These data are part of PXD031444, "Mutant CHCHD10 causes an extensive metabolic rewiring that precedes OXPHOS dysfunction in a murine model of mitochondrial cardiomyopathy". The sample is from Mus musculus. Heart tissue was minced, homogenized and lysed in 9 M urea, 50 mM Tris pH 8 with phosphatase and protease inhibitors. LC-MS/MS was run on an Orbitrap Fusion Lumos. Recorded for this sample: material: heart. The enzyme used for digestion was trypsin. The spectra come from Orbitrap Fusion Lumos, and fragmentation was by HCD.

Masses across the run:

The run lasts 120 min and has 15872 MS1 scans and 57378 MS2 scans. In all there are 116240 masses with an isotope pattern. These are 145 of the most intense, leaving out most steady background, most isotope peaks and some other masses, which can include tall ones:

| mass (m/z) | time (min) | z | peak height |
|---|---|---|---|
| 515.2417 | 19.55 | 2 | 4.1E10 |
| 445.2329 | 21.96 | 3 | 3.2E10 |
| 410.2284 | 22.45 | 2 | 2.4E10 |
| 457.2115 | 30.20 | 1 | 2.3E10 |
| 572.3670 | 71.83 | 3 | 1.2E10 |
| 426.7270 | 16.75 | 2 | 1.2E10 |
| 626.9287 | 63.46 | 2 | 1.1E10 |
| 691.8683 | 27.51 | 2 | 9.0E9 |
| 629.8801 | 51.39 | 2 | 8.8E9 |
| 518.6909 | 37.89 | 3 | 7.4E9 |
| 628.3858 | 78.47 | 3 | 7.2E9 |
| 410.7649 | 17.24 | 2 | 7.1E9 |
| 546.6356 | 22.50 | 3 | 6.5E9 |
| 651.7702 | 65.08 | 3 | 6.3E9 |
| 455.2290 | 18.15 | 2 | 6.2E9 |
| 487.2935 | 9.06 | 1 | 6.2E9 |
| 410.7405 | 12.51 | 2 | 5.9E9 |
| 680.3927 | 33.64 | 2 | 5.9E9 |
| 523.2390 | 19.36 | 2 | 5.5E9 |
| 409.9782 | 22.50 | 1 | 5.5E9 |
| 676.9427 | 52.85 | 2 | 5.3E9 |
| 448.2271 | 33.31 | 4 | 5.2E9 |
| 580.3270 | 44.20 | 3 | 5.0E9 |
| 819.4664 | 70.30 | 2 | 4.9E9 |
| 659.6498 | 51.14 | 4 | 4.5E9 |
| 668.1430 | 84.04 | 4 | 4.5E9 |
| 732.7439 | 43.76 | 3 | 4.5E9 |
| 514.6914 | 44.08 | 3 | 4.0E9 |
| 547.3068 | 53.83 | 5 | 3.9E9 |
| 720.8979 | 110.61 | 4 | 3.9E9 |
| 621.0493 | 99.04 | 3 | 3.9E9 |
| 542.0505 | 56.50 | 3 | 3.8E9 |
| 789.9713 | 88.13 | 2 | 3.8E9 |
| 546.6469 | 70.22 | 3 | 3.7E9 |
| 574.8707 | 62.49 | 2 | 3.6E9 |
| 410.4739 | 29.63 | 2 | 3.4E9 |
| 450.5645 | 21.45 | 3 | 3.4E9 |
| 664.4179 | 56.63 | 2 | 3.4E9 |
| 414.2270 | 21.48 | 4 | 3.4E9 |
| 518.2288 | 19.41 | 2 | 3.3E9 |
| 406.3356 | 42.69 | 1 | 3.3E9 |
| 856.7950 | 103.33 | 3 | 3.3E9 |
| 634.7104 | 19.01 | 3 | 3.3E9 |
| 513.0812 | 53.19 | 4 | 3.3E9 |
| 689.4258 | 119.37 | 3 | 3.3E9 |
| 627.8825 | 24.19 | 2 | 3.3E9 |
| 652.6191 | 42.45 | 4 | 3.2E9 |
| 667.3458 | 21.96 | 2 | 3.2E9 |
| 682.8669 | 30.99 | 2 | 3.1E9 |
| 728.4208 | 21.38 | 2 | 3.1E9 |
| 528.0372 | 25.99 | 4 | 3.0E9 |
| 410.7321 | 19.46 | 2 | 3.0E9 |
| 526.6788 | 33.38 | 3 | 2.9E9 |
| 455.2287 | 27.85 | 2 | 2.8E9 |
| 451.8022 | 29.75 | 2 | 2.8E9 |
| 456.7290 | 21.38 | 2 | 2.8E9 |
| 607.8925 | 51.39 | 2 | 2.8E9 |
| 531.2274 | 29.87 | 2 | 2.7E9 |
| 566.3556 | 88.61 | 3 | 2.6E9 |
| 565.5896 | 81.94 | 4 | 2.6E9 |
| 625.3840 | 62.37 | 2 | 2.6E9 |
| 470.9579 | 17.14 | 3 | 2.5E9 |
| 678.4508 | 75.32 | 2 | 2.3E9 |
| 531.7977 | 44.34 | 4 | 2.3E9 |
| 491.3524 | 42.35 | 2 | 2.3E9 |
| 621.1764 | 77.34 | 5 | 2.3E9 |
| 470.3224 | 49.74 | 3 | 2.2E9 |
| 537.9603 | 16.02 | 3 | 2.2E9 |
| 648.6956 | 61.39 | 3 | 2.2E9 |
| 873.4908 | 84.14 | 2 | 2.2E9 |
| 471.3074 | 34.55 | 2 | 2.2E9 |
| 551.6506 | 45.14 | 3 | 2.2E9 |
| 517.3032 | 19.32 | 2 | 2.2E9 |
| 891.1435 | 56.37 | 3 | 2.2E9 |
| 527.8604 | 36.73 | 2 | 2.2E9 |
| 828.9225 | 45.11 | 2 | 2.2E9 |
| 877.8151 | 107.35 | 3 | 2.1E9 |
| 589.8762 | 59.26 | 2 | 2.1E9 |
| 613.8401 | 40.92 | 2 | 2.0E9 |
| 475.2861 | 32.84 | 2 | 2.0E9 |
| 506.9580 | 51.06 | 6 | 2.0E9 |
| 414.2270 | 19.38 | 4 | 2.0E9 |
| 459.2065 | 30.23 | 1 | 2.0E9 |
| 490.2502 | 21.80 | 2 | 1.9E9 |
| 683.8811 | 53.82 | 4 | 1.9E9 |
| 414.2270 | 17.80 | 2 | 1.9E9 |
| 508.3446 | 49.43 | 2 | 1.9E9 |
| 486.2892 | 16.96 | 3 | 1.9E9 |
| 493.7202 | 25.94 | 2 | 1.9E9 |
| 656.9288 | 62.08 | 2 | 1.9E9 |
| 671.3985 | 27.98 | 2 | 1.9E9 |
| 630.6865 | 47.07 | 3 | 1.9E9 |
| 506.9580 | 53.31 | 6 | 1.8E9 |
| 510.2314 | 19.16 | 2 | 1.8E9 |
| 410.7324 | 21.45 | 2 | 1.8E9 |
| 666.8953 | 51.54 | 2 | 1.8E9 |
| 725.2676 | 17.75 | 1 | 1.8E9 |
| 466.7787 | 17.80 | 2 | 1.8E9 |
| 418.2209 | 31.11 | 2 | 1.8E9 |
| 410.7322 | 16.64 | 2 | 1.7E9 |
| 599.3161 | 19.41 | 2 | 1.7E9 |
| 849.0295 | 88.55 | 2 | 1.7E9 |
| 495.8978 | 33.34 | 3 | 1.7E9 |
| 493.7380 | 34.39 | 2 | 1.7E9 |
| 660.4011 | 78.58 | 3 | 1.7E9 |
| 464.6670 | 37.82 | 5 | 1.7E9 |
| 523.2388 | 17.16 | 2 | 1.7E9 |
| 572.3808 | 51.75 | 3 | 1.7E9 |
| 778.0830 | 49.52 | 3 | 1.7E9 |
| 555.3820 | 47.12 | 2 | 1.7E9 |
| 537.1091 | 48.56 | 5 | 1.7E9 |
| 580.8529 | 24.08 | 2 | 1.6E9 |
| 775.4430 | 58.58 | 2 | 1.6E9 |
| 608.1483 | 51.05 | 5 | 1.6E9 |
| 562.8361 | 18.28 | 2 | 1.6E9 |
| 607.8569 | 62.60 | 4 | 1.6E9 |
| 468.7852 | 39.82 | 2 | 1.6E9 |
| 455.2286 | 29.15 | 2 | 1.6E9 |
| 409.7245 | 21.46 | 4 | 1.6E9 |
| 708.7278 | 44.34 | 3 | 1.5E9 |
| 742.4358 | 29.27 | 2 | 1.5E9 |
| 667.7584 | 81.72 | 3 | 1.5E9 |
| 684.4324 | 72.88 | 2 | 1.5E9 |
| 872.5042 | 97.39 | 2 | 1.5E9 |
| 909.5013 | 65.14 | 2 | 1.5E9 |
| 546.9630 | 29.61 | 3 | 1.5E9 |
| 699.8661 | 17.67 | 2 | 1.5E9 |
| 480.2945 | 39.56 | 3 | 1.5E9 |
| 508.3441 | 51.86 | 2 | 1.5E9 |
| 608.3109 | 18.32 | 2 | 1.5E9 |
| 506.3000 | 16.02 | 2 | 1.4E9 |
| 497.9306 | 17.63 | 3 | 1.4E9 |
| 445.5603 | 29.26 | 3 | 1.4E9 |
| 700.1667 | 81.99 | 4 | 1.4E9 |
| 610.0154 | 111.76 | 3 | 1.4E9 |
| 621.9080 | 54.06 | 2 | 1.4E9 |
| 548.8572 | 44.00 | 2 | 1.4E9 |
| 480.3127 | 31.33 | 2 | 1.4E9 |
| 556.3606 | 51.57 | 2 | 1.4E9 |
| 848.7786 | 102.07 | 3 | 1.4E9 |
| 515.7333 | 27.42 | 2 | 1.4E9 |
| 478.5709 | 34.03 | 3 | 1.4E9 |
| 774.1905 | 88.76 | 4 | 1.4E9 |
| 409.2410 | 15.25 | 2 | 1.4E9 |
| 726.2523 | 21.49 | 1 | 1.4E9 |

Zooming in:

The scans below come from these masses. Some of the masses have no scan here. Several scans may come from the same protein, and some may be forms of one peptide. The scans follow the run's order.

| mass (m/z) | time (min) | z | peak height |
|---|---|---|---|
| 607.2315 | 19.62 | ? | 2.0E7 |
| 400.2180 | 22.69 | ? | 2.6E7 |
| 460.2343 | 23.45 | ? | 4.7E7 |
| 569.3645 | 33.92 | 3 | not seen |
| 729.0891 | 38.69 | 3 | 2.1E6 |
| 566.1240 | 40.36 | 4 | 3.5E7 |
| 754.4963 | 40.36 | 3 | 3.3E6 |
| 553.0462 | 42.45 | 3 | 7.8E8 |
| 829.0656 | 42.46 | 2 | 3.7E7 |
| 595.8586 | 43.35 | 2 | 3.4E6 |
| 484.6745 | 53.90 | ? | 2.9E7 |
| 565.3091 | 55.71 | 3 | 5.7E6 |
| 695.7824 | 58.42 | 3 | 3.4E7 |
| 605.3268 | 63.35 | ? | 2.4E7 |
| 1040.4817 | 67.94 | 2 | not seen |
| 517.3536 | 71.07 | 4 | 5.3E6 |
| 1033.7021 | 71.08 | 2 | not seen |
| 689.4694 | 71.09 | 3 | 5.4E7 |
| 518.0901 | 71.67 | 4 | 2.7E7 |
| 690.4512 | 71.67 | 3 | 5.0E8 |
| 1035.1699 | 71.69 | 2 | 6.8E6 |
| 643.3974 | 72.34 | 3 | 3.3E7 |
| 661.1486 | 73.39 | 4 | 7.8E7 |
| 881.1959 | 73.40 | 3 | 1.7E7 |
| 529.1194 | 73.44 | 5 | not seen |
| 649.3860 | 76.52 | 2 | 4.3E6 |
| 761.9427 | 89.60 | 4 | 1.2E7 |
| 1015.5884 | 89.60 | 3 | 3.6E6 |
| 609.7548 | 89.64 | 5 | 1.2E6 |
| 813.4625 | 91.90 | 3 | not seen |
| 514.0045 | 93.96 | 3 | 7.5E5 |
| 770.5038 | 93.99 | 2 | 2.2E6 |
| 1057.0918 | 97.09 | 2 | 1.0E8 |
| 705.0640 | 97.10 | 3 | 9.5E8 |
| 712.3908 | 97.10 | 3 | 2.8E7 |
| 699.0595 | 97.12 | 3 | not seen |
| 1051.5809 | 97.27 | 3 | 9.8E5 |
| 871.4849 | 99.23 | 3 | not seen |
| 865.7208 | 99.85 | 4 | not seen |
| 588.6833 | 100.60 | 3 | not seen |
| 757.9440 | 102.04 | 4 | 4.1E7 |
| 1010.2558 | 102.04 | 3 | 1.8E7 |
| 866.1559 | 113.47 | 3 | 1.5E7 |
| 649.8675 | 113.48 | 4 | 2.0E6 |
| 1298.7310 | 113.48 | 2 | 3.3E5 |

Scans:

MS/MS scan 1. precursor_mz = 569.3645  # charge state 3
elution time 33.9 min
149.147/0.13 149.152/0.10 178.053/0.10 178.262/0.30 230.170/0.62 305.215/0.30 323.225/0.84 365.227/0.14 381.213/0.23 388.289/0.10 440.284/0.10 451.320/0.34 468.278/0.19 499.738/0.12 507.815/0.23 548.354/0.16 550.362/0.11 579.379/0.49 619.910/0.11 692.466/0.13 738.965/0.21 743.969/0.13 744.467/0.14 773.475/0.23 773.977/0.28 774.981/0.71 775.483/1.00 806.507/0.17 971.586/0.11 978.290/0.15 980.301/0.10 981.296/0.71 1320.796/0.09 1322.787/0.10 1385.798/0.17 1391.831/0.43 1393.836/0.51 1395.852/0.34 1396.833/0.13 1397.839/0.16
Interpretation: (tmtpro)-YK(tmtpro)NIGAK(tmtpro) [99%]
From: 60 kDa heat shock protein, mitochondrial (Hspd1, P63038)
Fragment matches: 451.320 y1, 579.379 y3, 692.466 y4, 806.507 y5, 619.910 y6++, 468.278 b1, 507.815 b3++, 440.284 a1, 305.215 tag ion

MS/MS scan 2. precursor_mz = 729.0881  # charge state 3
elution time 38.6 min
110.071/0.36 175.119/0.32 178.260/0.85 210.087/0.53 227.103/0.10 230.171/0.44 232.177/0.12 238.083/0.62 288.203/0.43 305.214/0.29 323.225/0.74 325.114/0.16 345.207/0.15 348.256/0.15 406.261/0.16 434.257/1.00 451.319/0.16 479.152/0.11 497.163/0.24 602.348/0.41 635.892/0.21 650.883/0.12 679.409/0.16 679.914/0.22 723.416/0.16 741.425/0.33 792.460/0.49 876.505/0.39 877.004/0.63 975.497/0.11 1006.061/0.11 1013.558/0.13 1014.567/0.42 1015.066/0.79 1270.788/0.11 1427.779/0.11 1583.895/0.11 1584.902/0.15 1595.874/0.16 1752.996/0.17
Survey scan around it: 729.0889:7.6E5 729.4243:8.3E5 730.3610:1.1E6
Interpretation: (tmtpro)-EPAPESPK(tmtpro)PAGVEIR [99%]
From: Dihydropyrimidinase-like 3 (Dpysl3, E9PWE8)
Fragment matches: 175.119 y1, 288.203 y2, 741.425 y7, 1270.788 y9, 635.892 y9++, 679.409 y10++, 1583.895 y12, 792.460 y12++, 876.505 y14++, 434.257 b1, 602.348 b3, 1006.061 b14++, 406.261 a1, 723.416 parent-NH3+++, 305.214 tag ion, 679.914 y10++ 13C, 877.004 y14++ 13C, 1584.902 y12 13C

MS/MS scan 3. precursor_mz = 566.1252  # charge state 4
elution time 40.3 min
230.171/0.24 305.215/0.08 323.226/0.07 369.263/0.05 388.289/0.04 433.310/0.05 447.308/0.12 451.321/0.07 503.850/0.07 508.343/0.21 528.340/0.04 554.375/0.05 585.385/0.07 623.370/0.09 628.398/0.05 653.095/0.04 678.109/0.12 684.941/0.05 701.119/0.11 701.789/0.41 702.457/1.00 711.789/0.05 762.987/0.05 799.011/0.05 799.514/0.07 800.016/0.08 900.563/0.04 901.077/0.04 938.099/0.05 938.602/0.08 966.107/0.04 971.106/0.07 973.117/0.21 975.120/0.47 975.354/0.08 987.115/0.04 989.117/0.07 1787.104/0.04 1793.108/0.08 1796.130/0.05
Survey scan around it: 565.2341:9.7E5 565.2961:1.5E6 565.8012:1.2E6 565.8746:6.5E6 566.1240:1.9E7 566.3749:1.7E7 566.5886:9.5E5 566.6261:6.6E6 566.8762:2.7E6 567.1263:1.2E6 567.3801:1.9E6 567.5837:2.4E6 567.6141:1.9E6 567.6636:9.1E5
Interpretation: (tmtpro)-K(tmtpro)GVITVK(tmtpro)DGK(tmtpro) [99%]
From: 60 kDa heat shock protein, mitochondrial (Hspd1, P63038)
Fragment matches: 451.321 y1, 508.343 y2, 623.370 y3, 528.340 y4++, 628.398 y6++, 684.941 y7++, 762.987 y9++, 369.263 b1++, 447.308 b3++, 503.850 b4++, 554.375 b5++, 585.385 b8+++, 433.310 y1-H2O, 305.215 tag ion

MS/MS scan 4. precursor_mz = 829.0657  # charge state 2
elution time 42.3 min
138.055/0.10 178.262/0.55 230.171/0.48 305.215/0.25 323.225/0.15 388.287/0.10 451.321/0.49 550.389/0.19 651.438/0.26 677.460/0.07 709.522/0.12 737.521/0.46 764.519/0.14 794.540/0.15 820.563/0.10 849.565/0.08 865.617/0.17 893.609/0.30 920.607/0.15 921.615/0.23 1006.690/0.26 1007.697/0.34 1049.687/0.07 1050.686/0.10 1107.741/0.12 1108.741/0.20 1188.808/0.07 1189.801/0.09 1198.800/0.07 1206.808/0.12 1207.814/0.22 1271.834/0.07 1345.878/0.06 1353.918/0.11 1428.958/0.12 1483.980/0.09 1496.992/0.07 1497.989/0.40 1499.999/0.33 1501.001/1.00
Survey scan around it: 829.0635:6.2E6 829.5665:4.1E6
Interpretation: (tmtpro)-K(tmtpro)GVITVK(tmtpro) [99%]
From: 60 kDa heat shock protein, mitochondrial (Hspd1, P63038)
Fragment matches: 451.321 y1, 550.389 y2, 651.438 y3, 764.519 y4, 920.607 y6, 737.521 b1, 794.540 b2, 893.609 b3, 1006.690 b4, 1107.741 b5, 1206.808 b6, 1188.808 b6-H2O, 709.522 a1, 865.617 a3, 305.215 tag ion, 1189.801 b6-H2O 13C

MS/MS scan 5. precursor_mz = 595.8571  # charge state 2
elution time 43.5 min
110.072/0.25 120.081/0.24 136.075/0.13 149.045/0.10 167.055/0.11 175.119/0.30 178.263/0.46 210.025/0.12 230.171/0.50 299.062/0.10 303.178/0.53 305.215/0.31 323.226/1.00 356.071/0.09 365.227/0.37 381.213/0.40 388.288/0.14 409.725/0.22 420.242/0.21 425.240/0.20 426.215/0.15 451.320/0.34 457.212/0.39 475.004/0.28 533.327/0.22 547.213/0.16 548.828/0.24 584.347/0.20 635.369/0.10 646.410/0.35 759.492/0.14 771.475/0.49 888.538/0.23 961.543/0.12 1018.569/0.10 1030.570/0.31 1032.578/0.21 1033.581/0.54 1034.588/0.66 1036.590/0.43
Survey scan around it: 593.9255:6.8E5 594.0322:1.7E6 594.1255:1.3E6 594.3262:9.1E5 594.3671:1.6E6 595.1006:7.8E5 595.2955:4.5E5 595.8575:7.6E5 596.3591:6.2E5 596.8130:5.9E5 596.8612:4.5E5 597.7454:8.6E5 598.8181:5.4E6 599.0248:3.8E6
Interpretation: (tmtpro)-DLIIEQR [85%]
From: Vigilin (Hdlbp, Q8VDJ3)
Fragment matches: 175.119 y1, 303.178 y2, 771.475 y6, 420.242 b1, 533.327 b2, 646.410 b3, 759.492 b4, 888.538 b5, 305.215 tag ion

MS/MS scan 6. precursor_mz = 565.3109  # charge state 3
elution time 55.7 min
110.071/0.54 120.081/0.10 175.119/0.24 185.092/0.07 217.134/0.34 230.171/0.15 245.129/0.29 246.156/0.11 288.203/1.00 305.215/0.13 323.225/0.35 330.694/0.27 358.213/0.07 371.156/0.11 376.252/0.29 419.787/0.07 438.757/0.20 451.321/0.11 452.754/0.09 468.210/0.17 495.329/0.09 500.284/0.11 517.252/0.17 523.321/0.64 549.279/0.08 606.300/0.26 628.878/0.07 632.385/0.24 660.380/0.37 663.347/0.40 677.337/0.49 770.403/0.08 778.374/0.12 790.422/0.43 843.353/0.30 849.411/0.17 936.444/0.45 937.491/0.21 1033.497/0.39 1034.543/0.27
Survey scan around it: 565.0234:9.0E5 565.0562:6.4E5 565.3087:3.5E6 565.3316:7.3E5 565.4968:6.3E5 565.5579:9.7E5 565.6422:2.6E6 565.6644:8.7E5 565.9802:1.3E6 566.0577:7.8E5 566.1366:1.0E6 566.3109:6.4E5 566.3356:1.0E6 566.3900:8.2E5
Interpretation: (tmtpro)-AFHPFIAGPYNR [99%]
From: Vigilin (Hdlbp, Q8VDJ3)
Fragment matches: 175.119 y1, 549.279 y4, 606.300 y5, 677.337 y6, 790.422 y7, 937.491 y8, 1034.543 y9, 376.252 b1, 523.321 b2, 660.380 b3, 330.694 b3++, 452.754 b5++, 495.329 a2, 632.385 a3, 217.134 internal-PF-CO, 245.129 internal-PF, 358.213 internal-PFI, 110.071 imm. H, 120.081 imm. F, 305.215 tag ion

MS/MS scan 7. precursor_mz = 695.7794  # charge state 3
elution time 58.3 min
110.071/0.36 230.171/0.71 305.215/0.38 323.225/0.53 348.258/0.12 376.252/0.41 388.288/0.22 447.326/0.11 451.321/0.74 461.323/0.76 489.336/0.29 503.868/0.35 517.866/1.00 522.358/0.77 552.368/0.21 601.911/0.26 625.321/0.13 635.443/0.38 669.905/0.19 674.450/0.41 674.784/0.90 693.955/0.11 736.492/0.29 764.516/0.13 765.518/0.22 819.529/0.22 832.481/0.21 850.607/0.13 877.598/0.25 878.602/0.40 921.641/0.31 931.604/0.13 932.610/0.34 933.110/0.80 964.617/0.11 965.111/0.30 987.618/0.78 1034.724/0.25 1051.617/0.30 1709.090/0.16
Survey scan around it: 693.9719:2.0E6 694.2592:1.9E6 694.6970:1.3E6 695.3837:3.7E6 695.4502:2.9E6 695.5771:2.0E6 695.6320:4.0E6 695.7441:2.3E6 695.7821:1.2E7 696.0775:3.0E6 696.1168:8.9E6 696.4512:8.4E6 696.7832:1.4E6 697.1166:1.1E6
Interpretation: (tmtpro)-ALK(tmtpro)IPAM(ox)TIAK(tmtpro) [99%]
From: 60 kDa heat shock protein, mitochondrial (Hspd1, P63038)
Fragment matches: 451.321 y1, 522.358 y2, 635.443 y3, 736.492 y4, 1051.617 y7, 376.252 b1, 489.336 b2, 921.641 b3, 461.323 b3++, 1034.724 b4, 517.866 b4++, 601.911 b6++, 819.529 y5-CH4SO, 987.618 y7-CH4SO, 348.258 a1, 674.450 parent-CH4SO+++, 305.215 tag ion, 674.784 parent-CH4SO+++ 13C

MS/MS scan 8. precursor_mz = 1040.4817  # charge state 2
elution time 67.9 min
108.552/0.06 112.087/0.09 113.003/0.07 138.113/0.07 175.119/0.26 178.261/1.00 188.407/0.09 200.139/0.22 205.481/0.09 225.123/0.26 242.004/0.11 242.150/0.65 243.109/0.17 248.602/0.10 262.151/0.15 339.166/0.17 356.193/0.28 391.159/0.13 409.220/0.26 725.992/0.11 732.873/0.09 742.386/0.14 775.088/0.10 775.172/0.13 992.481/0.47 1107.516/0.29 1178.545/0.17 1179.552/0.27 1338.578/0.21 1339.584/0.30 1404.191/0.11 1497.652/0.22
Interpretation: LQNLDGTC(cam)ADSYSFVFSR [99%]
From: Retinol-binding protein 4 (Rbp4, Q00724)
Fragment matches: 175.119 y1, 262.151 y2, 409.220 y3, 992.481 y8, 1107.516 y9, 1178.545 y10, 242.150 b2, 356.193 b3, 1338.578 b12, 225.123 b2-NH3, 339.166 b3-NH3, 243.109 internal-QN, 112.087 imm. R-NH3, 1339.584 b12 13C

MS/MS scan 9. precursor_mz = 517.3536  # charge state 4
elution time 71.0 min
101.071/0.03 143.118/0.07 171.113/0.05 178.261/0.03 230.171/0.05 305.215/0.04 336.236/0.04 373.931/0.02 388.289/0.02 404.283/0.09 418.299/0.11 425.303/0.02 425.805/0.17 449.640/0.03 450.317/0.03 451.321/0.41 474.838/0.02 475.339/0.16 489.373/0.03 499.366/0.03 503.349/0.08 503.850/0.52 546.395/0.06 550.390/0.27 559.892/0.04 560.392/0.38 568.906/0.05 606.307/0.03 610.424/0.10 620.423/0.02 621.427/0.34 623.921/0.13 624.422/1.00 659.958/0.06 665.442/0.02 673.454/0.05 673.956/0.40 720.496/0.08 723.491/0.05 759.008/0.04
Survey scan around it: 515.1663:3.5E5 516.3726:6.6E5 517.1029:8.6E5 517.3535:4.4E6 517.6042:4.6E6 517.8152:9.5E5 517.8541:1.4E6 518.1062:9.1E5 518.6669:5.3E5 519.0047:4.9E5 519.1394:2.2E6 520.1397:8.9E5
Interpretation: (tmtpro)-LK(tmtpro)VGLQVVAVK(tmtpro) [99%]
From: 60 kDa heat shock protein, mitochondrial (Hspd1, P63038)
Fragment matches: 451.321 y1, 550.390 y2, 621.427 y3, 720.496 y4, 418.299 b1, 425.805 b2++, 475.339 b3++, 503.850 b4++, 560.392 b5++, 624.422 b6++, 673.956 b7++, 723.491 b8++, 759.008 b9++, 665.442 b7-NH3++, 143.118 internal-GL-CO, 171.113 internal-GL, 101.071 imm. Q, 305.215 tag ion

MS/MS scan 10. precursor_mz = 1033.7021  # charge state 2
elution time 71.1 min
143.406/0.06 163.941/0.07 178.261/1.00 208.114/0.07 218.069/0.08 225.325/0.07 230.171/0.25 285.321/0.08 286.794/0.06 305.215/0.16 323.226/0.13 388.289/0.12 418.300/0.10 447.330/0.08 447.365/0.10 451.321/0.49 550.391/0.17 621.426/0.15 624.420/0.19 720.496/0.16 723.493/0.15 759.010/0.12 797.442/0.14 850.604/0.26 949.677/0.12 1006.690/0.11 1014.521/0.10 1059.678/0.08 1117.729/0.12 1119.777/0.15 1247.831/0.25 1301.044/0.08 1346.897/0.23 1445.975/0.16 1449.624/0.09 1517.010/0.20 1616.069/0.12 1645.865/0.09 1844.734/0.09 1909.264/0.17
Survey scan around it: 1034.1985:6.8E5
The same neutral mass as scan 9, in a different charge state and at about the same time. The peaks in common include that scan's b1, b6++, b8++, b9++, y1, y2, y3 and y4.
Interpretation: (tmtpro)-LK(tmtpro)VGLQVVAVK(tmtpro) [99%]
From: 60 kDa heat shock protein, mitochondrial (Hspd1, P63038)
Fragment matches: 451.321 y1, 550.391 y2, 621.426 y3, 720.496 y4, 1117.729 y8, 418.300 b1, 850.604 b2, 949.677 b3, 1006.690 b4, 1119.777 b5, 1247.831 b6, 624.420 b6++, 1346.897 b7, 1445.975 b8, 723.493 b8++, 1517.010 b9, 759.010 b9++, 1616.069 b10, 305.215 tag ion

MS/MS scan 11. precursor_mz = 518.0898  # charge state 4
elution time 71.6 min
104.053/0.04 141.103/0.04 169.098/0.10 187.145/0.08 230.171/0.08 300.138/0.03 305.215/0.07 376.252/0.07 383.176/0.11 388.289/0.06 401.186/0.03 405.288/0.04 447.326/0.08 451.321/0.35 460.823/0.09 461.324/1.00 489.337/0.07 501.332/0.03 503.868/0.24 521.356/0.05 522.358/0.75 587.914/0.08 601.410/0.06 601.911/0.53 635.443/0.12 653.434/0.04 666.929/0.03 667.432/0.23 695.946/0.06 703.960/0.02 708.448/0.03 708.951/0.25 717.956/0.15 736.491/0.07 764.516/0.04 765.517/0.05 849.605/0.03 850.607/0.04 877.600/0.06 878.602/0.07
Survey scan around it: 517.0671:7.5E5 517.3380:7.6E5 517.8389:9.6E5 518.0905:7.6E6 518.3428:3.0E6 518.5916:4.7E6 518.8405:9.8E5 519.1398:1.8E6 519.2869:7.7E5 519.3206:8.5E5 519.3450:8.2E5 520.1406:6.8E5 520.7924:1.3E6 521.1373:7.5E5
Compared with scan 7, the neutral mass is about 15.99 Da lighter. Recurring here: scan 7's b1, b2, b3++, b6++, y1, y2, y3 and y4.
Interpretation: (tmtpro)-ALK(tmtpro)IPAMTIAK(tmtpro) [99%]
From: 60 kDa heat shock protein, mitochondrial (Hspd1, P63038)
Fragment matches: 451.321 y1, 522.358 y2, 635.443 y3, 736.491 y4, 376.252 b1, 489.337 b2, 461.324 b3++, 601.911 b6++, 667.432 b7++, 717.956 b8++, 708.951 b8-H2O++, 141.103 internal-PA-CO, 169.098 internal-PA, 300.138 internal-PAM, 401.186 internal-PAMT, 104.053 imm. M, 305.215 tag ion

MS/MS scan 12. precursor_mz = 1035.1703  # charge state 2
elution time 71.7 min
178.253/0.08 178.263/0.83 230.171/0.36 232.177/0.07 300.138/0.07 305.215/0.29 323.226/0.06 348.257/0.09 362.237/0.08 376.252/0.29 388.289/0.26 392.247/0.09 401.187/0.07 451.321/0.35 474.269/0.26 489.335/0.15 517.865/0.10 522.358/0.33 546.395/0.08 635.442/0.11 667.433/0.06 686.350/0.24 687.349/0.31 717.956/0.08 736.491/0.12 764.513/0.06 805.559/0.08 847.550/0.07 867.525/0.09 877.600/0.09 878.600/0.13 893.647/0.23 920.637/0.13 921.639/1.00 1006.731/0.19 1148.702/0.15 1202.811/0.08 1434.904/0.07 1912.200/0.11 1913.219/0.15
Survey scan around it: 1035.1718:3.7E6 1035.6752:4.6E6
Same neutral mass as scan 11, at another charge and at about the same time. Shared peaks include scan 11's b1, b2, b7++, b8++, y1, y2, y3 and y4.
Interpretation: (tmtpro)-ALK(tmtpro)IPAMTIAK(tmtpro) [99%]
From: 60 kDa heat shock protein, mitochondrial (Hspd1, P63038)
Fragment matches: 451.321 y1, 522.358 y2, 635.442 y3, 736.491 y4, 867.525 y5, 1148.702 y8, 847.550 y10++, 376.252 b1, 489.335 b2, 921.639 b3, 1202.811 b6, 667.433 b7++, 1434.904 b8, 717.956 b8++, 348.257 a1, 893.647 a3, 300.138 internal-PAM, 401.187 internal-PAMT, 546.395 internal-LK(tmtpro), 305.215 tag ion

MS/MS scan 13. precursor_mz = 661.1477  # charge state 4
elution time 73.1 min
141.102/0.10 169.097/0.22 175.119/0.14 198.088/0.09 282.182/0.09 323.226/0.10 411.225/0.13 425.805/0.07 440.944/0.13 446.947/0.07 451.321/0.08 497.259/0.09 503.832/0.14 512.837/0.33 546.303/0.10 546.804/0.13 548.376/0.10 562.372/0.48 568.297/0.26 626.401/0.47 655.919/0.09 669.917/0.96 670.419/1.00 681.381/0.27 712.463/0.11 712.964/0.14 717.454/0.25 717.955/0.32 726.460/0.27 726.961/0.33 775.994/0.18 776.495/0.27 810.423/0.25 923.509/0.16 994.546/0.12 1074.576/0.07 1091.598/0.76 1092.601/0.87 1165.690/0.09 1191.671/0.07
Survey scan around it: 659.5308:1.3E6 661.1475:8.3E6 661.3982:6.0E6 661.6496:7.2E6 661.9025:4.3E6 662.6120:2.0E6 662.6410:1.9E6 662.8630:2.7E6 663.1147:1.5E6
Interpretation: (tmtpro)-K(tmtpro)ISSVQSIVPALEIANAHR [99%]
From: 60 kDa heat shock protein, mitochondrial (Hspd1, P63038)
Fragment matches: 175.119 y1, 497.259 y4, 568.297 y5, 681.381 y6, 810.423 y7, 923.509 y8, 994.546 y9, 1091.598 y10, 546.303 y10++, 425.805 b2++, 512.837 b4++, 562.372 b5++, 626.401 b6++, 669.917 b7++, 726.460 b8++, 775.994 b9++, 1074.576 y10-NH3, 503.832 b4-H2O++, 717.454 b8-H2O++, 141.102 internal-PA-CO, 169.097 internal-PA, 282.182 internal-PAL, 411.225 internal-PALE, 546.804 y10++ 13C, 670.419 b7++ 13C, 717.955 b8-H2O++ 13C, 726.961 b8++ 13C, 776.495 b9++ 13C, 1092.601 y10 13C

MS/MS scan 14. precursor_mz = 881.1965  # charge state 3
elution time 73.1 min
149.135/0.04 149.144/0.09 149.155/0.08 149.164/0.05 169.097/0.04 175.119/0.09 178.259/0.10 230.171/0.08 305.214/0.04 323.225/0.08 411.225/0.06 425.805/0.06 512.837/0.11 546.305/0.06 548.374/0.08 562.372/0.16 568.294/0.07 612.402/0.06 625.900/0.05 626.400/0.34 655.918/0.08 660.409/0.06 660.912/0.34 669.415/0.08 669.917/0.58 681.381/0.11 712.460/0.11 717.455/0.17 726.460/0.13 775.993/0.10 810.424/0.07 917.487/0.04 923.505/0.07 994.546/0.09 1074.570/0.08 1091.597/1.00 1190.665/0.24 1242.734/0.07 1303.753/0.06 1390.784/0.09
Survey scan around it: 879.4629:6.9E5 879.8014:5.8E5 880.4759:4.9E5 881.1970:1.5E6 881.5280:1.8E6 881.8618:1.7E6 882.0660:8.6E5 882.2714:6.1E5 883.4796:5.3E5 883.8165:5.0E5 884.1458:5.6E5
Same neutral mass as scan 13, at another charge and at about the same time. Recurring here: that scan's y1, y5, y6, y7, y8, y9, y10 and y10++.
Interpretation: (tmtpro)-K(tmtpro)ISSVQSIVPALEIANAHR [99%]
From: 60 kDa heat shock protein, mitochondrial (Hspd1, P63038)
Fragment matches: 175.119 y1, 568.294 y5, 681.381 y6, 810.424 y7, 923.505 y8, 994.546 y9, 1091.597 y10, 546.305 y10++, 1190.665 y11, 1303.753 y12, 1390.784 y13, 425.805 b2++, 512.837 b4++, 562.372 b5++, 626.400 b6++, 669.917 b7++, 726.460 b8++, 775.993 b9++, 1074.570 y10-NH3, 660.912 b7-H2O++, 717.455 b8-H2O++, 169.097 internal-PA, 411.225 internal-PALE, 305.214 tag ion

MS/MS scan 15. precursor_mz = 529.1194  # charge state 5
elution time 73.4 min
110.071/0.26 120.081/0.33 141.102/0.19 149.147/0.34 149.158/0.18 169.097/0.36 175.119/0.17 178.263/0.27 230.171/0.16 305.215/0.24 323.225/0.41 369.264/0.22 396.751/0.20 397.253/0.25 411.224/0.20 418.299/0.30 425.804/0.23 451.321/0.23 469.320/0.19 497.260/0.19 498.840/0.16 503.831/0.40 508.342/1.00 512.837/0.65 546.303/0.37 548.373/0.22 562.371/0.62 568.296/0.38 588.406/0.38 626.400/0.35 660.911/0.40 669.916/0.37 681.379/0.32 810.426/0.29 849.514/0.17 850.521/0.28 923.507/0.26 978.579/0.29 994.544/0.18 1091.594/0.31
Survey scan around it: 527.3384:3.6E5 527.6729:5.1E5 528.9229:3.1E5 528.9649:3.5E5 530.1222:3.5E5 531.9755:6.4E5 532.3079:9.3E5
Same neutral mass as scan 13, at another charge and at about the same time. Recurring here: that scan's y4, y5, y6, y7, y8, y9, y10 and y10++.
Interpretation: (tmtpro)-K(tmtpro)ISSVQSIVPALEIANAHR [99%]
From: 60 kDa heat shock protein, mitochondrial (Hspd1, P63038)
Fragment matches: 175.119 y1, 497.260 y4, 568.296 y5, 681.379 y6, 810.426 y7, 923.507 y8, 994.544 y9, 1091.594 y10, 546.303 y10++, 369.264 b1++, 425.804 b2++, 469.320 b3++, 512.837 b4++, 562.371 b5++, 626.400 b6++, 669.916 b7++, 503.831 b4-H2O++, 660.911 b7-H2O++, 141.102 internal-PA-CO, 169.097 internal-PA, 411.224 internal-PALE, 110.071 imm. H, 305.215 tag ion

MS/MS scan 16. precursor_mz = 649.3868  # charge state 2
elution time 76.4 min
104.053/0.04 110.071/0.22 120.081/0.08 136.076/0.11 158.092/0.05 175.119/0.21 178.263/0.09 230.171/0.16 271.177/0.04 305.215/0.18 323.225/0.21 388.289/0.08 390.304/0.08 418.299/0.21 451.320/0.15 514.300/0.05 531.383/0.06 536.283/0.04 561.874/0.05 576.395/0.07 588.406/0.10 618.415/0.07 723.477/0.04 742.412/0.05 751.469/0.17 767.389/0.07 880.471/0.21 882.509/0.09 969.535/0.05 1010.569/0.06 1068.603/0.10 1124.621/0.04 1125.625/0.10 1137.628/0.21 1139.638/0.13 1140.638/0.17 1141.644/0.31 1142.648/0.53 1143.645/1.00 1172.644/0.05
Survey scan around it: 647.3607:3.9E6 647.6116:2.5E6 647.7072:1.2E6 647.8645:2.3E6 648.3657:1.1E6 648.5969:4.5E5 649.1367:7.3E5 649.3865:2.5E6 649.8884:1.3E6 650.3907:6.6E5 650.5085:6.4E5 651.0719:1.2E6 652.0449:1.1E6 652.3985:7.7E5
Interpretation: (tmtpro)-ILGYMQLR [99%]
From: NADH-ubiquinone oxidoreductase chain 1 (Mtnd1, P03888)
Fragment matches: 175.119 y1, 767.389 y6, 880.471 y7, 418.299 b1, 531.383 b2, 588.406 b3, 751.469 b4, 882.509 b5, 1010.569 b6, 158.092 y1-NH3, 271.177 y2-NH3, 390.304 a1, 723.477 a4, 104.053 imm. M, 136.076 imm. Y, 305.215 tag ion

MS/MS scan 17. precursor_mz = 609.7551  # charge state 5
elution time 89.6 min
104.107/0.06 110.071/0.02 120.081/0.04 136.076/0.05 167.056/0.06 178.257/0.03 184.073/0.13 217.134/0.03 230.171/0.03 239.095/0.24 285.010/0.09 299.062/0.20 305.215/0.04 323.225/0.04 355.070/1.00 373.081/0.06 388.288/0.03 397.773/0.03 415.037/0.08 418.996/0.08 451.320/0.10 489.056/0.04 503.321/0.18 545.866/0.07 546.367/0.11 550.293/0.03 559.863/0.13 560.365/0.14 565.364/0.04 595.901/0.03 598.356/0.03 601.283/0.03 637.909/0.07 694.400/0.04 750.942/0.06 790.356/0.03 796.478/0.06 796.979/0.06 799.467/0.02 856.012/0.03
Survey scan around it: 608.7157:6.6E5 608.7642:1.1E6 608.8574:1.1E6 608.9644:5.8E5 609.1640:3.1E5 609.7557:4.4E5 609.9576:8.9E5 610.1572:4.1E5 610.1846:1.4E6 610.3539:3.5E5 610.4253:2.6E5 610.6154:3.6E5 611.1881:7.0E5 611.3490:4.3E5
Interpretation: (tmtpro)-K(tmtpro)GPNIVGPYGILQPFADAM(ox)K(tmtpro) [90%]
From: NADH-ubiquinone oxidoreductase chain 1 (Mtnd1, P03888)
Fragment matches: 451.320 y1, 598.356 y2, 550.293 y7++, 397.773 b2++, 503.321 b4++, 559.863 b5++, 637.909 b7++, 796.478 b10++, 120.081 imm. F, 136.076 imm. Y, 305.215 tag ion, 560.365 b5++ 13C, 796.979 b10++ 13C

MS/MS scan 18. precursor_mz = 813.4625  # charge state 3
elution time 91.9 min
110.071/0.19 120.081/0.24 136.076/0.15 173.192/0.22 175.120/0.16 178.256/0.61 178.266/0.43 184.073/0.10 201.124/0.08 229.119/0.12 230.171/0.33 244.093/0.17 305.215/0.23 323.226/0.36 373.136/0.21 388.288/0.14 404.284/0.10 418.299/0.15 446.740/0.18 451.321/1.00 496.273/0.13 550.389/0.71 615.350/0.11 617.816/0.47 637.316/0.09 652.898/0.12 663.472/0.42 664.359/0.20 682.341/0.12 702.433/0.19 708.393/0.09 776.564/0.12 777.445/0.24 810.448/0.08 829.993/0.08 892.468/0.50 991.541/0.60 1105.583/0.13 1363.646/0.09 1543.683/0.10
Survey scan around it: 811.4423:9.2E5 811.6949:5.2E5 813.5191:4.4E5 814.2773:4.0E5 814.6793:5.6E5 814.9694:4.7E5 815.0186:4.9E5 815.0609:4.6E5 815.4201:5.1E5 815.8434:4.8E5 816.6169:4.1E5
Interpretation: (tmtpro)-GSSQLDVNEEVEALIVK(tmtpro) [99%]
From: Multidrug resistance-associated protein 1 (Abcc1, O35379)
Fragment matches: 451.321 y1, 550.389 y2, 663.472 y3, 776.564 y4, 664.359 b4, 777.445 b5, 892.468 b6, 991.541 b7, 1105.583 b8, 201.124 internal-LD-CO, 229.119 internal-LD, 244.093 internal-NE, 373.136 internal-NEE, 305.215 tag ion

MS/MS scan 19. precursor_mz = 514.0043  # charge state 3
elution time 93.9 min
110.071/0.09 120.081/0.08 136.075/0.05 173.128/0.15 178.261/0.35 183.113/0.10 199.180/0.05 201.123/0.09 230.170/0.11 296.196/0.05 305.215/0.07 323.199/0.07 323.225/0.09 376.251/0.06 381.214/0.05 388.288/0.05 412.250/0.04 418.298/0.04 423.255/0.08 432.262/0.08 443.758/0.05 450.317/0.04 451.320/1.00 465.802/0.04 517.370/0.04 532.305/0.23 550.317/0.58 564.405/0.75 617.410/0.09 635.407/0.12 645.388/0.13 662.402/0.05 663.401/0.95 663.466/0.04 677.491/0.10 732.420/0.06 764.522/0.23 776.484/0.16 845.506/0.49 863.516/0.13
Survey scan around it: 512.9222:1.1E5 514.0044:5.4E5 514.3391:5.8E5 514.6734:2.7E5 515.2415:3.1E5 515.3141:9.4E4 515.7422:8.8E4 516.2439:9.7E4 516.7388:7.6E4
Interpretation: (tmtpro)-ASSLISLLK(tmtpro) [99%]
From: Eukaryotic translation initiation factor 4 gamma 2 (Eif4g2, Q62448)
Fragment matches: 451.320 y1, 564.405 y2, 677.491 y3, 764.522 y4, 376.251 b1, 550.317 b3, 663.401 b4, 776.484 b5, 863.516 b6, 532.305 b3-H2O, 645.388 b4-H2O, 845.506 b6-H2O, 635.407 a4, 173.128 internal-SL-CO, 183.113 internal-SL-H2O, 201.123 internal-SL, 305.215 tag ion

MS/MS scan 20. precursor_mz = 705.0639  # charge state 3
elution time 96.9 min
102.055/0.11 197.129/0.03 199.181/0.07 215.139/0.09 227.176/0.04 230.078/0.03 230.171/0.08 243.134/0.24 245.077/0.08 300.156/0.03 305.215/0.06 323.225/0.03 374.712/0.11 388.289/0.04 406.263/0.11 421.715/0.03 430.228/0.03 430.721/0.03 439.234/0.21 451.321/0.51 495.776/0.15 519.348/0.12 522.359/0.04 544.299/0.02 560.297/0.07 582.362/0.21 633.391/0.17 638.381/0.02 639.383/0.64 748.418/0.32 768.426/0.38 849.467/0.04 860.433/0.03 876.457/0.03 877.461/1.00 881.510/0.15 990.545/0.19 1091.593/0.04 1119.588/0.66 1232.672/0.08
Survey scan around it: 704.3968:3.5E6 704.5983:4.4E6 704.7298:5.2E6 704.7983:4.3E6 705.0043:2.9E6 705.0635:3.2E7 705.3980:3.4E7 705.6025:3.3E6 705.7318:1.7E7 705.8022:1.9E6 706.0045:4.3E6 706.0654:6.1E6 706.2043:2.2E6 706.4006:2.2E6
Interpretation: (tmtpro)-TLNDELEIIEGMK(tmtpro) [99%]
From: 60 kDa heat shock protein, mitochondrial (Hspd1, P63038)
Fragment matches: 451.321 y1, 582.362 y2, 639.383 y3, 768.426 y4, 881.510 y5, 406.263 b1, 519.348 b2, 633.391 b3, 748.418 b4, 877.461 b5, 990.545 b6, 1119.588 b7, 1232.672 b8, 860.433 b5-NH3, 849.467 a5, 1091.593 a7, 199.181 internal-II-CO, 215.139 internal-EL-CO, 227.176 internal-II, 230.078 internal-ND, 243.134 internal-EL, 245.077 internal-DE, 300.156 internal-IEG, 102.055 imm. E, 305.215 tag ion

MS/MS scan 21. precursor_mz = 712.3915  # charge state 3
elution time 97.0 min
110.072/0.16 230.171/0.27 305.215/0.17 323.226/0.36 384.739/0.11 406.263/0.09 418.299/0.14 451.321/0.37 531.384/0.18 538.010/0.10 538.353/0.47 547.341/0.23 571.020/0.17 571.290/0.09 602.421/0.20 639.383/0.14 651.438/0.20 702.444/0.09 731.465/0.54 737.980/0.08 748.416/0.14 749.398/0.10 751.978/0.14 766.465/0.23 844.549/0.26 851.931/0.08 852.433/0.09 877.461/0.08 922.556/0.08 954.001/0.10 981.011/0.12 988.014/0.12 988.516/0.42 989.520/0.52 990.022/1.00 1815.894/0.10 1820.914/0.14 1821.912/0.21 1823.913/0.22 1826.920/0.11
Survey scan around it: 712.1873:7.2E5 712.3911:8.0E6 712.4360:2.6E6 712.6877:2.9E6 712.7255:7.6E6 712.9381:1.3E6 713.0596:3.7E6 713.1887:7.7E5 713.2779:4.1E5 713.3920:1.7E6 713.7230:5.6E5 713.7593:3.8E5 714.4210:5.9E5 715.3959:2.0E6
Interpretation: (tmtpro)-TLNDELEIIEGMK(tmtpro) and a sodium ion in place of a proton (+21.982 Da), position not fixed by the fragments [40%]
From: 60 kDa heat shock protein, mitochondrial (Hspd1, P63038), if the peptide is right
Fragment matches: 451.321 y1, 639.383 y3, 406.263 b1, 748.416 b4, 877.461 b5, 305.215 tag ion

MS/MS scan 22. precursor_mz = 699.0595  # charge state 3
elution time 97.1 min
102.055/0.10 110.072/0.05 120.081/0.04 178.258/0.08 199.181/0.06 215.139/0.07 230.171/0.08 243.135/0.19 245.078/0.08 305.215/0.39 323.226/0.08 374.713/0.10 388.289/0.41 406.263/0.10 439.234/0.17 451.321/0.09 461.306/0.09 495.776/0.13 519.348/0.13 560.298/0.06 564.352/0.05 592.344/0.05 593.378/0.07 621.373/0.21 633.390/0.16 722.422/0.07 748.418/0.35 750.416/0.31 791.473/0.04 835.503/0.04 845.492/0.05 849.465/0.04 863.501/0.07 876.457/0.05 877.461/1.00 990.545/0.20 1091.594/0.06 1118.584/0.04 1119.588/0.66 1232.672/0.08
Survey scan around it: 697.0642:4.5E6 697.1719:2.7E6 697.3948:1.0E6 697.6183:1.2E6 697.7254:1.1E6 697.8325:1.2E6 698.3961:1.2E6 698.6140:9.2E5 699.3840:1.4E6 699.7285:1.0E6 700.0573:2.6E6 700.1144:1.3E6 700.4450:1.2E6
Interpretation: unknown

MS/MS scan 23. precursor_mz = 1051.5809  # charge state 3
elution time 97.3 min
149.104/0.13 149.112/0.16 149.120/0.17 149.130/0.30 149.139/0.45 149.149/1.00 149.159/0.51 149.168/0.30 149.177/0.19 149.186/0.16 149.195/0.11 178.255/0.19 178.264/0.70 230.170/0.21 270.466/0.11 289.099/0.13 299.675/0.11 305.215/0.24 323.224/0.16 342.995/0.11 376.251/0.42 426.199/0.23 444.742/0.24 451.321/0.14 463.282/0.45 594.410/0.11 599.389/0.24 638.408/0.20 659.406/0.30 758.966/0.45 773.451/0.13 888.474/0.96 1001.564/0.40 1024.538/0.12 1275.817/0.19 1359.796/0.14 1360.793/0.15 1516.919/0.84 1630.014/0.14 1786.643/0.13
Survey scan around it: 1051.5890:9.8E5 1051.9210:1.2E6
Interpretation: (tmtpro)-ASPVNDIFC(cam)QSLPGSPFK(tmtpro)PLTLR [90%]
From: Endoplasmic reticulum lectin 1 (Erlec1, Q8VEH8)
Fragment matches: 599.389 y5, 1275.817 y8, 638.408 y8++, 1516.919 y11, 758.966 y11++, 1630.014 y12, 376.251 b1, 463.282 b2, 659.406 b4, 773.451 b5, 888.474 b6, 1001.564 b7, 289.099 internal-C(cam)Q, 426.199 internal-PVND, 305.215 tag ion

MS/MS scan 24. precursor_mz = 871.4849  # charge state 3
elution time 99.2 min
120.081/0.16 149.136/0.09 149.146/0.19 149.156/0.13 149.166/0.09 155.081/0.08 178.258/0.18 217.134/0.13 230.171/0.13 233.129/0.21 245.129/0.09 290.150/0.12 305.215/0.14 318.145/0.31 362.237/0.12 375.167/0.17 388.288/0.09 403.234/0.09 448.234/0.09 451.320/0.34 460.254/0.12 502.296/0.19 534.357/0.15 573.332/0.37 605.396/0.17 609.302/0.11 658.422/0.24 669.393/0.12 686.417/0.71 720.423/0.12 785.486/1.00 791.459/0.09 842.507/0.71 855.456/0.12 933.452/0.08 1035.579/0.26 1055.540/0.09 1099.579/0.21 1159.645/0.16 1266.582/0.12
Interpretation: (tmtpro)-GPNIVGPYGILQPFADAM(ox)K(tmtpro) [99%]
From: NADH-ubiquinone oxidoreductase chain 1 (Mtnd1, P03888)
Fragment matches: 451.320 y1, 669.393 y3, 855.456 y5, 1099.579 y7, 362.237 b1, 573.332 b3, 686.417 b4, 785.486 b5, 842.507 b6, 1159.645 b9, 534.357 y2-CH4SO, 605.396 y3-CH4SO, 720.423 y4-CH4SO, 791.459 y5-CH4SO, 1035.579 y7-CH4SO, 658.422 a4, 155.081 internal-GP, 217.134 internal-PF-CO, 245.129 internal-PF, 318.145 internal-GPY, 375.167 internal-GPYG, 120.081 imm. F, 305.215 tag ion

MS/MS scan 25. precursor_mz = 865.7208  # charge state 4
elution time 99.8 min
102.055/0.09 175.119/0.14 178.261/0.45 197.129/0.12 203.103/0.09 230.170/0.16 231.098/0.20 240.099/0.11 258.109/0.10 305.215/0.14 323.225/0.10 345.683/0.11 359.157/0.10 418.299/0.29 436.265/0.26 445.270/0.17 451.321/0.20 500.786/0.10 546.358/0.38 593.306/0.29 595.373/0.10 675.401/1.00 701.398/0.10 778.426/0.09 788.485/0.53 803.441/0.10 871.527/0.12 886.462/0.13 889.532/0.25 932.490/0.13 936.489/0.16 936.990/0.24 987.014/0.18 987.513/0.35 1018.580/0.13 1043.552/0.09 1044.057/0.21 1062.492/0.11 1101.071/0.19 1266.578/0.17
Interpretation: (tmtpro)-IQEITEQLDITTSEYEK(tmtpro)EK(ac)LNER [80%]
From: 60 kDa heat shock protein, mitochondrial (Hspd1, P63038), if the peptide is right
Fragment matches: 175.119 y1, 701.398 y5, 936.489 y12++, 987.014 y13++, 1043.552 y14++, 1101.071 y15++, 418.299 b1, 546.358 b2, 675.401 b3, 788.485 b4, 889.532 b5, 1018.580 b6, 871.527 b5-H2O, 203.103 internal-TT, 231.098 internal-TE, 240.099 internal-QE-H2O, 258.109 internal-QE, 359.157 internal-TEQ, 102.055 imm. E, 305.215 tag ion, 936.990 y12++ 13C, 987.513 y13++ 13C, 1044.057 y14++ 13C

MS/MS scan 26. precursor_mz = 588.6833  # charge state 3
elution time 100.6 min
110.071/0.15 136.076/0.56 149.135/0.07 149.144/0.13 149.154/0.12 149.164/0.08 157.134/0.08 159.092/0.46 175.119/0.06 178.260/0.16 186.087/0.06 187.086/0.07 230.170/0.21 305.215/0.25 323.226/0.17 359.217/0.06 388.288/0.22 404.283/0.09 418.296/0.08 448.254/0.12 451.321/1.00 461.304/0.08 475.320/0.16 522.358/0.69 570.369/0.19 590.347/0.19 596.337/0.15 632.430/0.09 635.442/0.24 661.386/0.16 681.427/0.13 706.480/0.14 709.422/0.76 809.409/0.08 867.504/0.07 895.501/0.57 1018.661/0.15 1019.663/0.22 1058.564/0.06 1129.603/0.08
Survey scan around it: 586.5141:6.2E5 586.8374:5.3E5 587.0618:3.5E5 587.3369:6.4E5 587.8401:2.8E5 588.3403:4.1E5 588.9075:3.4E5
Interpretation: (tmtpro)-FSGLWYAIAK(tmtpro) [99%]
From: Retinol-binding protein 4 (Rbp4, Q00724)
Fragment matches: 451.321 y1, 522.358 y2, 635.442 y3, 706.480 y4, 596.337 b3, 709.422 b4, 895.501 b5, 1058.564 b6, 1129.603 b7, 681.427 a4, 867.504 a5, 136.076 imm. Y, 159.092 imm. W, 305.215 tag ion

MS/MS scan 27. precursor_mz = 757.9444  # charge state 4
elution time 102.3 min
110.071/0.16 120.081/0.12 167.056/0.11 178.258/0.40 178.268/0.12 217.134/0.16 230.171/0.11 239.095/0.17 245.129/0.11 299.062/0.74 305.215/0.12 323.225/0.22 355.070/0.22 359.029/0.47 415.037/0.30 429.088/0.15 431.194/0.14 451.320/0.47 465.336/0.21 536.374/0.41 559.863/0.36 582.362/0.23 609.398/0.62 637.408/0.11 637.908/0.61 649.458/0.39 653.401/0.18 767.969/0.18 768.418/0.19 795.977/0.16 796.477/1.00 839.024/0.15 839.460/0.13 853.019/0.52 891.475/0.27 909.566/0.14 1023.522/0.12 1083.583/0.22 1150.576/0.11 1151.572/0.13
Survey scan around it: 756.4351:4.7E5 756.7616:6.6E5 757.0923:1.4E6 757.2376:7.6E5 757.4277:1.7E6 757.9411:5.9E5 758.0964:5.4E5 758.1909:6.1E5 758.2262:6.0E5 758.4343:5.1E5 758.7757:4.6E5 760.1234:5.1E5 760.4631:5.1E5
Against scan 17, this peptide measures about 15.99 Da lighter. The peaks in common include scan 17's b5++, b7++, b10++ and y1. Shifted by that mass: that scan's y2 to 582.362.
Interpretation: (tmtpro)-K(tmtpro)GPNIVGPYGILQPFADAMK(tmtpro) [99%]
From: NADH-ubiquinone oxidoreductase chain 1 (Mtnd1, P03888)
Fragment matches: 451.320 y1, 582.362 y2, 653.401 y3, 768.418 y4, 839.460 y5, 1083.583 y7, 559.863 b5++, 609.398 b6++, 637.908 b7++, 767.969 b9++, 796.477 b10++, 853.019 b11++, 909.566 b12++, 217.134 internal-PF-CO, 245.129 internal-PF, 431.194 internal-PFAD, 120.081 imm. F, 305.215 tag ion

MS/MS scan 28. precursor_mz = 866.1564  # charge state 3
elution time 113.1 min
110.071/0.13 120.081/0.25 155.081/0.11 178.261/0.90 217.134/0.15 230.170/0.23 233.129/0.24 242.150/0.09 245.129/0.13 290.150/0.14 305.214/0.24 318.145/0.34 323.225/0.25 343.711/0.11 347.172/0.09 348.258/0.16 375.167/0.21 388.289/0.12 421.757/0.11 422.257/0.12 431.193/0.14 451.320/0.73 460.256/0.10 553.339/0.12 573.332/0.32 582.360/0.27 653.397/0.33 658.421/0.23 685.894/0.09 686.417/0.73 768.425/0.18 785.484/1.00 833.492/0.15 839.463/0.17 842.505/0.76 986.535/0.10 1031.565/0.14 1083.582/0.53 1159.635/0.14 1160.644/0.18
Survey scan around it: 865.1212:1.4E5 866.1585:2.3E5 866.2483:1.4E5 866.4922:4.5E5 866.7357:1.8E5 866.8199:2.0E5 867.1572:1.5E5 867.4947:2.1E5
Relative to scan 24, this peptide measures about 15.99 Da lighter. The peaks in common include scan 24's b3, b4, b5, b6, b9 and y1. Shifted by that mass: scan 24's y3 to 653.397, y5 to 839.463, y7 to 1083.582.
Interpretation: (tmtpro)-GPNIVGPYGILQPFADAMK(tmtpro) [99%]
From: NADH-ubiquinone oxidoreductase chain 1 (Mtnd1, P03888)
Fragment matches: 451.320 y1, 582.360 y2, 653.397 y3, 768.425 y4, 839.463 y5, 986.535 y6, 1083.582 y7, 573.332 b3, 686.417 b4, 785.484 b5, 842.505 b6, 1159.635 b9, 658.421 a4, 155.081 internal-GP, 217.134 internal-PF-CO, 242.150 internal-LQ, 245.129 internal-PF, 318.145 internal-GPY, 375.167 internal-GPYG, 431.193 internal-PFAD, 120.081 imm. F, 305.214 tag ion, 1160.644 b9 13C

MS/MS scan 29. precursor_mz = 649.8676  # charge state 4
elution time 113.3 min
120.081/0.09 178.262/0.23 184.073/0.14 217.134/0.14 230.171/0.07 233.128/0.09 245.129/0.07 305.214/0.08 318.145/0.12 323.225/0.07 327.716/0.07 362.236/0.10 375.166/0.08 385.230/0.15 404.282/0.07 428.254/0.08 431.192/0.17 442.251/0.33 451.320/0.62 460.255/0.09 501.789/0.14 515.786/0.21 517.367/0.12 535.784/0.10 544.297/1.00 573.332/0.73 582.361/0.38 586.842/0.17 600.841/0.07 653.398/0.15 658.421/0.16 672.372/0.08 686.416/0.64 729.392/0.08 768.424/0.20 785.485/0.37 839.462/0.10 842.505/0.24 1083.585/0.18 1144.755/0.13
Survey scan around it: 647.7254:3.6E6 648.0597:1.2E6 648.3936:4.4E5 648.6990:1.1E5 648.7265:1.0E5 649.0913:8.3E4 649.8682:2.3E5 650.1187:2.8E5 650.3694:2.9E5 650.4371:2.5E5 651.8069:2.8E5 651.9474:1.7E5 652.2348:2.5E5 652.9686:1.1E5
The same neutral mass as scan 28, in a different charge state and at about the same time. Shared peaks include that scan's b5, b6, y1, y2, y3, y4, y5 and y7.
Interpretation: (tmtpro)-GPNIVGPYGILQPFADAMK(tmtpro) [99%]
From: NADH-ubiquinone oxidoreductase chain 1 (Mtnd1, P03888)
Fragment matches: 451.320 y1, 582.361 y2, 653.398 y3, 768.424 y4, 839.462 y5, 1083.585 y7, 362.236 b1, 573.332 b3, 686.416 b4, 785.485 b5, 842.505 b6, 658.421 a4, 217.134 internal-PF-CO, 245.129 internal-PF, 318.145 internal-GPY, 375.166 internal-GPYG, 431.192 internal-PFAD, 672.372 internal-PYGILQ, 120.081 imm. F, 305.214 tag ion

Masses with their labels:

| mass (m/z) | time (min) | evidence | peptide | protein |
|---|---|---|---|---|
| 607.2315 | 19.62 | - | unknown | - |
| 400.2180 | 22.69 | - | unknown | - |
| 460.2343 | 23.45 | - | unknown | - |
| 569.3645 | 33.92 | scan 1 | (tmtpro)-YK(tmtpro)NIGAK(tmtpro) | Hspd1 |
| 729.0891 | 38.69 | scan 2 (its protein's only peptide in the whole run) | (tmtpro)-EPAPESPK(tmtpro)PAGVEIR | Dpysl3 (rests on one peptide) |
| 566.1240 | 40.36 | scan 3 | (tmtpro)-K(tmtpro)GVITVK(tmtpro)DGK(tmtpro) | Hspd1 |
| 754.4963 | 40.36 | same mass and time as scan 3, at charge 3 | (tmtpro)-K(tmtpro)GVITVK(tmtpro)DGK(tmtpro) | Hspd1 |
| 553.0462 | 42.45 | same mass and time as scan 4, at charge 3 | (tmtpro)-K(tmtpro)GVITVK(tmtpro) | Hspd1 |
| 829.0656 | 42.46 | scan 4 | (tmtpro)-K(tmtpro)GVITVK(tmtpro) | Hspd1 |
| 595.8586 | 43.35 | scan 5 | (tmtpro)-DLIIEQR | Hdlbp |
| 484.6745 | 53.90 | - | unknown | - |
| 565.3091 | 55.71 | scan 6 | (tmtpro)-AFHPFIAGPYNR | Hdlbp |
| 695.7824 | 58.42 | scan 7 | (tmtpro)-ALK(tmtpro)IPAM(ox)TIAK(tmtpro) | Hspd1 |
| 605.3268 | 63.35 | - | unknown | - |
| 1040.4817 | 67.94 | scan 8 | LQNLDGTC(cam)ADSYSFVFSR | Rbp4 |
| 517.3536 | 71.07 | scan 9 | (tmtpro)-LK(tmtpro)VGLQVVAVK(tmtpro) | Hspd1 |
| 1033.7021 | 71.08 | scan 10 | (tmtpro)-LK(tmtpro)VGLQVVAVK(tmtpro) | Hspd1 |
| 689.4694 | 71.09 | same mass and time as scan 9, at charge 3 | (tmtpro)-LK(tmtpro)VGLQVVAVK(tmtpro) | Hspd1 |
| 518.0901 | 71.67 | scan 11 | (tmtpro)-ALK(tmtpro)IPAMTIAK(tmtpro) | Hspd1 |
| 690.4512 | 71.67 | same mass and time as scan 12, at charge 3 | (tmtpro)-ALK(tmtpro)IPAMTIAK(tmtpro) | Hspd1 |
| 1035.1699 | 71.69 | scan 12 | (tmtpro)-ALK(tmtpro)IPAMTIAK(tmtpro) | Hspd1 |
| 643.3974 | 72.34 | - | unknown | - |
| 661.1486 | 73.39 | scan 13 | (tmtpro)-K(tmtpro)ISSVQSIVPALEIANAHR | Hspd1 |
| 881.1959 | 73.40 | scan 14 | (tmtpro)-K(tmtpro)ISSVQSIVPALEIANAHR | Hspd1 |
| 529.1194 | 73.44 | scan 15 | (tmtpro)-K(tmtpro)ISSVQSIVPALEIANAHR | Hspd1 |
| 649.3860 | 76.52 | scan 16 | (tmtpro)-ILGYMQLR | Mtnd1 |
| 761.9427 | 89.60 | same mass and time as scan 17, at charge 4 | (tmtpro)-K(tmtpro)GPNIVGPYGILQPFADAM(ox)K(tmtpro) | Mtnd1 |
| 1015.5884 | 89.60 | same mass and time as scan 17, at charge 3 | (tmtpro)-K(tmtpro)GPNIVGPYGILQPFADAM(ox)K(tmtpro) | Mtnd1 |
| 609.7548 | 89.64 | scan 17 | (tmtpro)-K(tmtpro)GPNIVGPYGILQPFADAM(ox)K(tmtpro) | Mtnd1 |
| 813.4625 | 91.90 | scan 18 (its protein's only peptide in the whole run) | (tmtpro)-GSSQLDVNEEVEALIVK(tmtpro) | Abcc1 (rests on one peptide) |
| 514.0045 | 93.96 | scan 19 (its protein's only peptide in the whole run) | (tmtpro)-ASSLISLLK(tmtpro) | Eif4g2 (rests on one peptide) |
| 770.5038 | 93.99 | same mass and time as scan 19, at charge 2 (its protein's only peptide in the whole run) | (tmtpro)-ASSLISLLK(tmtpro) | Eif4g2 (rests on one peptide) |
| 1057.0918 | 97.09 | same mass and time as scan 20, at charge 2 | (tmtpro)-TLNDELEIIEGMK(tmtpro) | Hspd1 |
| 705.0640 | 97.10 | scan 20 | (tmtpro)-TLNDELEIIEGMK(tmtpro) | Hspd1 |
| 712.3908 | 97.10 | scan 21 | (tmtpro)-TLNDELEIIEGMK(tmtpro) with a sodium ion in place of a proton (+21.982 Da) (unlocalised) (only a guess) | Hspd1, if the peptide is right |
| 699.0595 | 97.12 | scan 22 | unknown | - |
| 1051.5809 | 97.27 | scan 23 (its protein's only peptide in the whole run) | (tmtpro)-ASPVNDIFC(cam)QSLPGSPFK(tmtpro)PLTLR | Erlec1 (rests on one peptide) |
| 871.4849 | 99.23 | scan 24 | (tmtpro)-GPNIVGPYGILQPFADAM(ox)K(tmtpro) | Mtnd1 |
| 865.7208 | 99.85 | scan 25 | (tmtpro)-IQEITEQLDITTSEYEK(tmtpro)EK(ac)LNER (uncertain) | Hspd1, if the peptide is right |
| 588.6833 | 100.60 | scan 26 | (tmtpro)-FSGLWYAIAK(tmtpro) | Rbp4 |
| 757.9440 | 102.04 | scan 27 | (tmtpro)-K(tmtpro)GPNIVGPYGILQPFADAMK(tmtpro) | Mtnd1 |
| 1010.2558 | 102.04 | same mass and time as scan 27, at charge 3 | (tmtpro)-K(tmtpro)GPNIVGPYGILQPFADAMK(tmtpro) | Mtnd1 |
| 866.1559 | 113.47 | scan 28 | (tmtpro)-GPNIVGPYGILQPFADAMK(tmtpro) | Mtnd1 |
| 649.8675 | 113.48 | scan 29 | (tmtpro)-GPNIVGPYGILQPFADAMK(tmtpro) | Mtnd1 |
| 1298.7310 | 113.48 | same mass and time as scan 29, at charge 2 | (tmtpro)-GPNIVGPYGILQPFADAMK(tmtpro) | Mtnd1 |

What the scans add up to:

- Scans 1, 3, 4, 7, 9, 10, 11, 12, 13, 14, 15 and 20: 7 peptides of 60 kDa heat shock protein, mitochondrial (Hspd1, P63038). These scans cover residues 90-96, 196-218, 250-268, 291-301 and 471-481 of its 573 residues. Scans 21 and 25 may belong here too.
- Scans 5 and 6: 2 peptides of Vigilin (Hdlbp, Q8VDJ3). These scans cover residues 232-243 and 511-517 of its 1268 residues.
- Scans 8 and 26: 2 peptides of Retinol-binding protein 4 (Rbp4, Q00724). These scans cover residues 38-47 and 140-157 of its 201 residues.
- Scans 16, 17, 24, 27, 28 and 29: 3 peptides of NADH-ubiquinone oxidoreductase chain 1 (Mtnd1, P03888). These scans cover residues 27-54 of its 318 residues.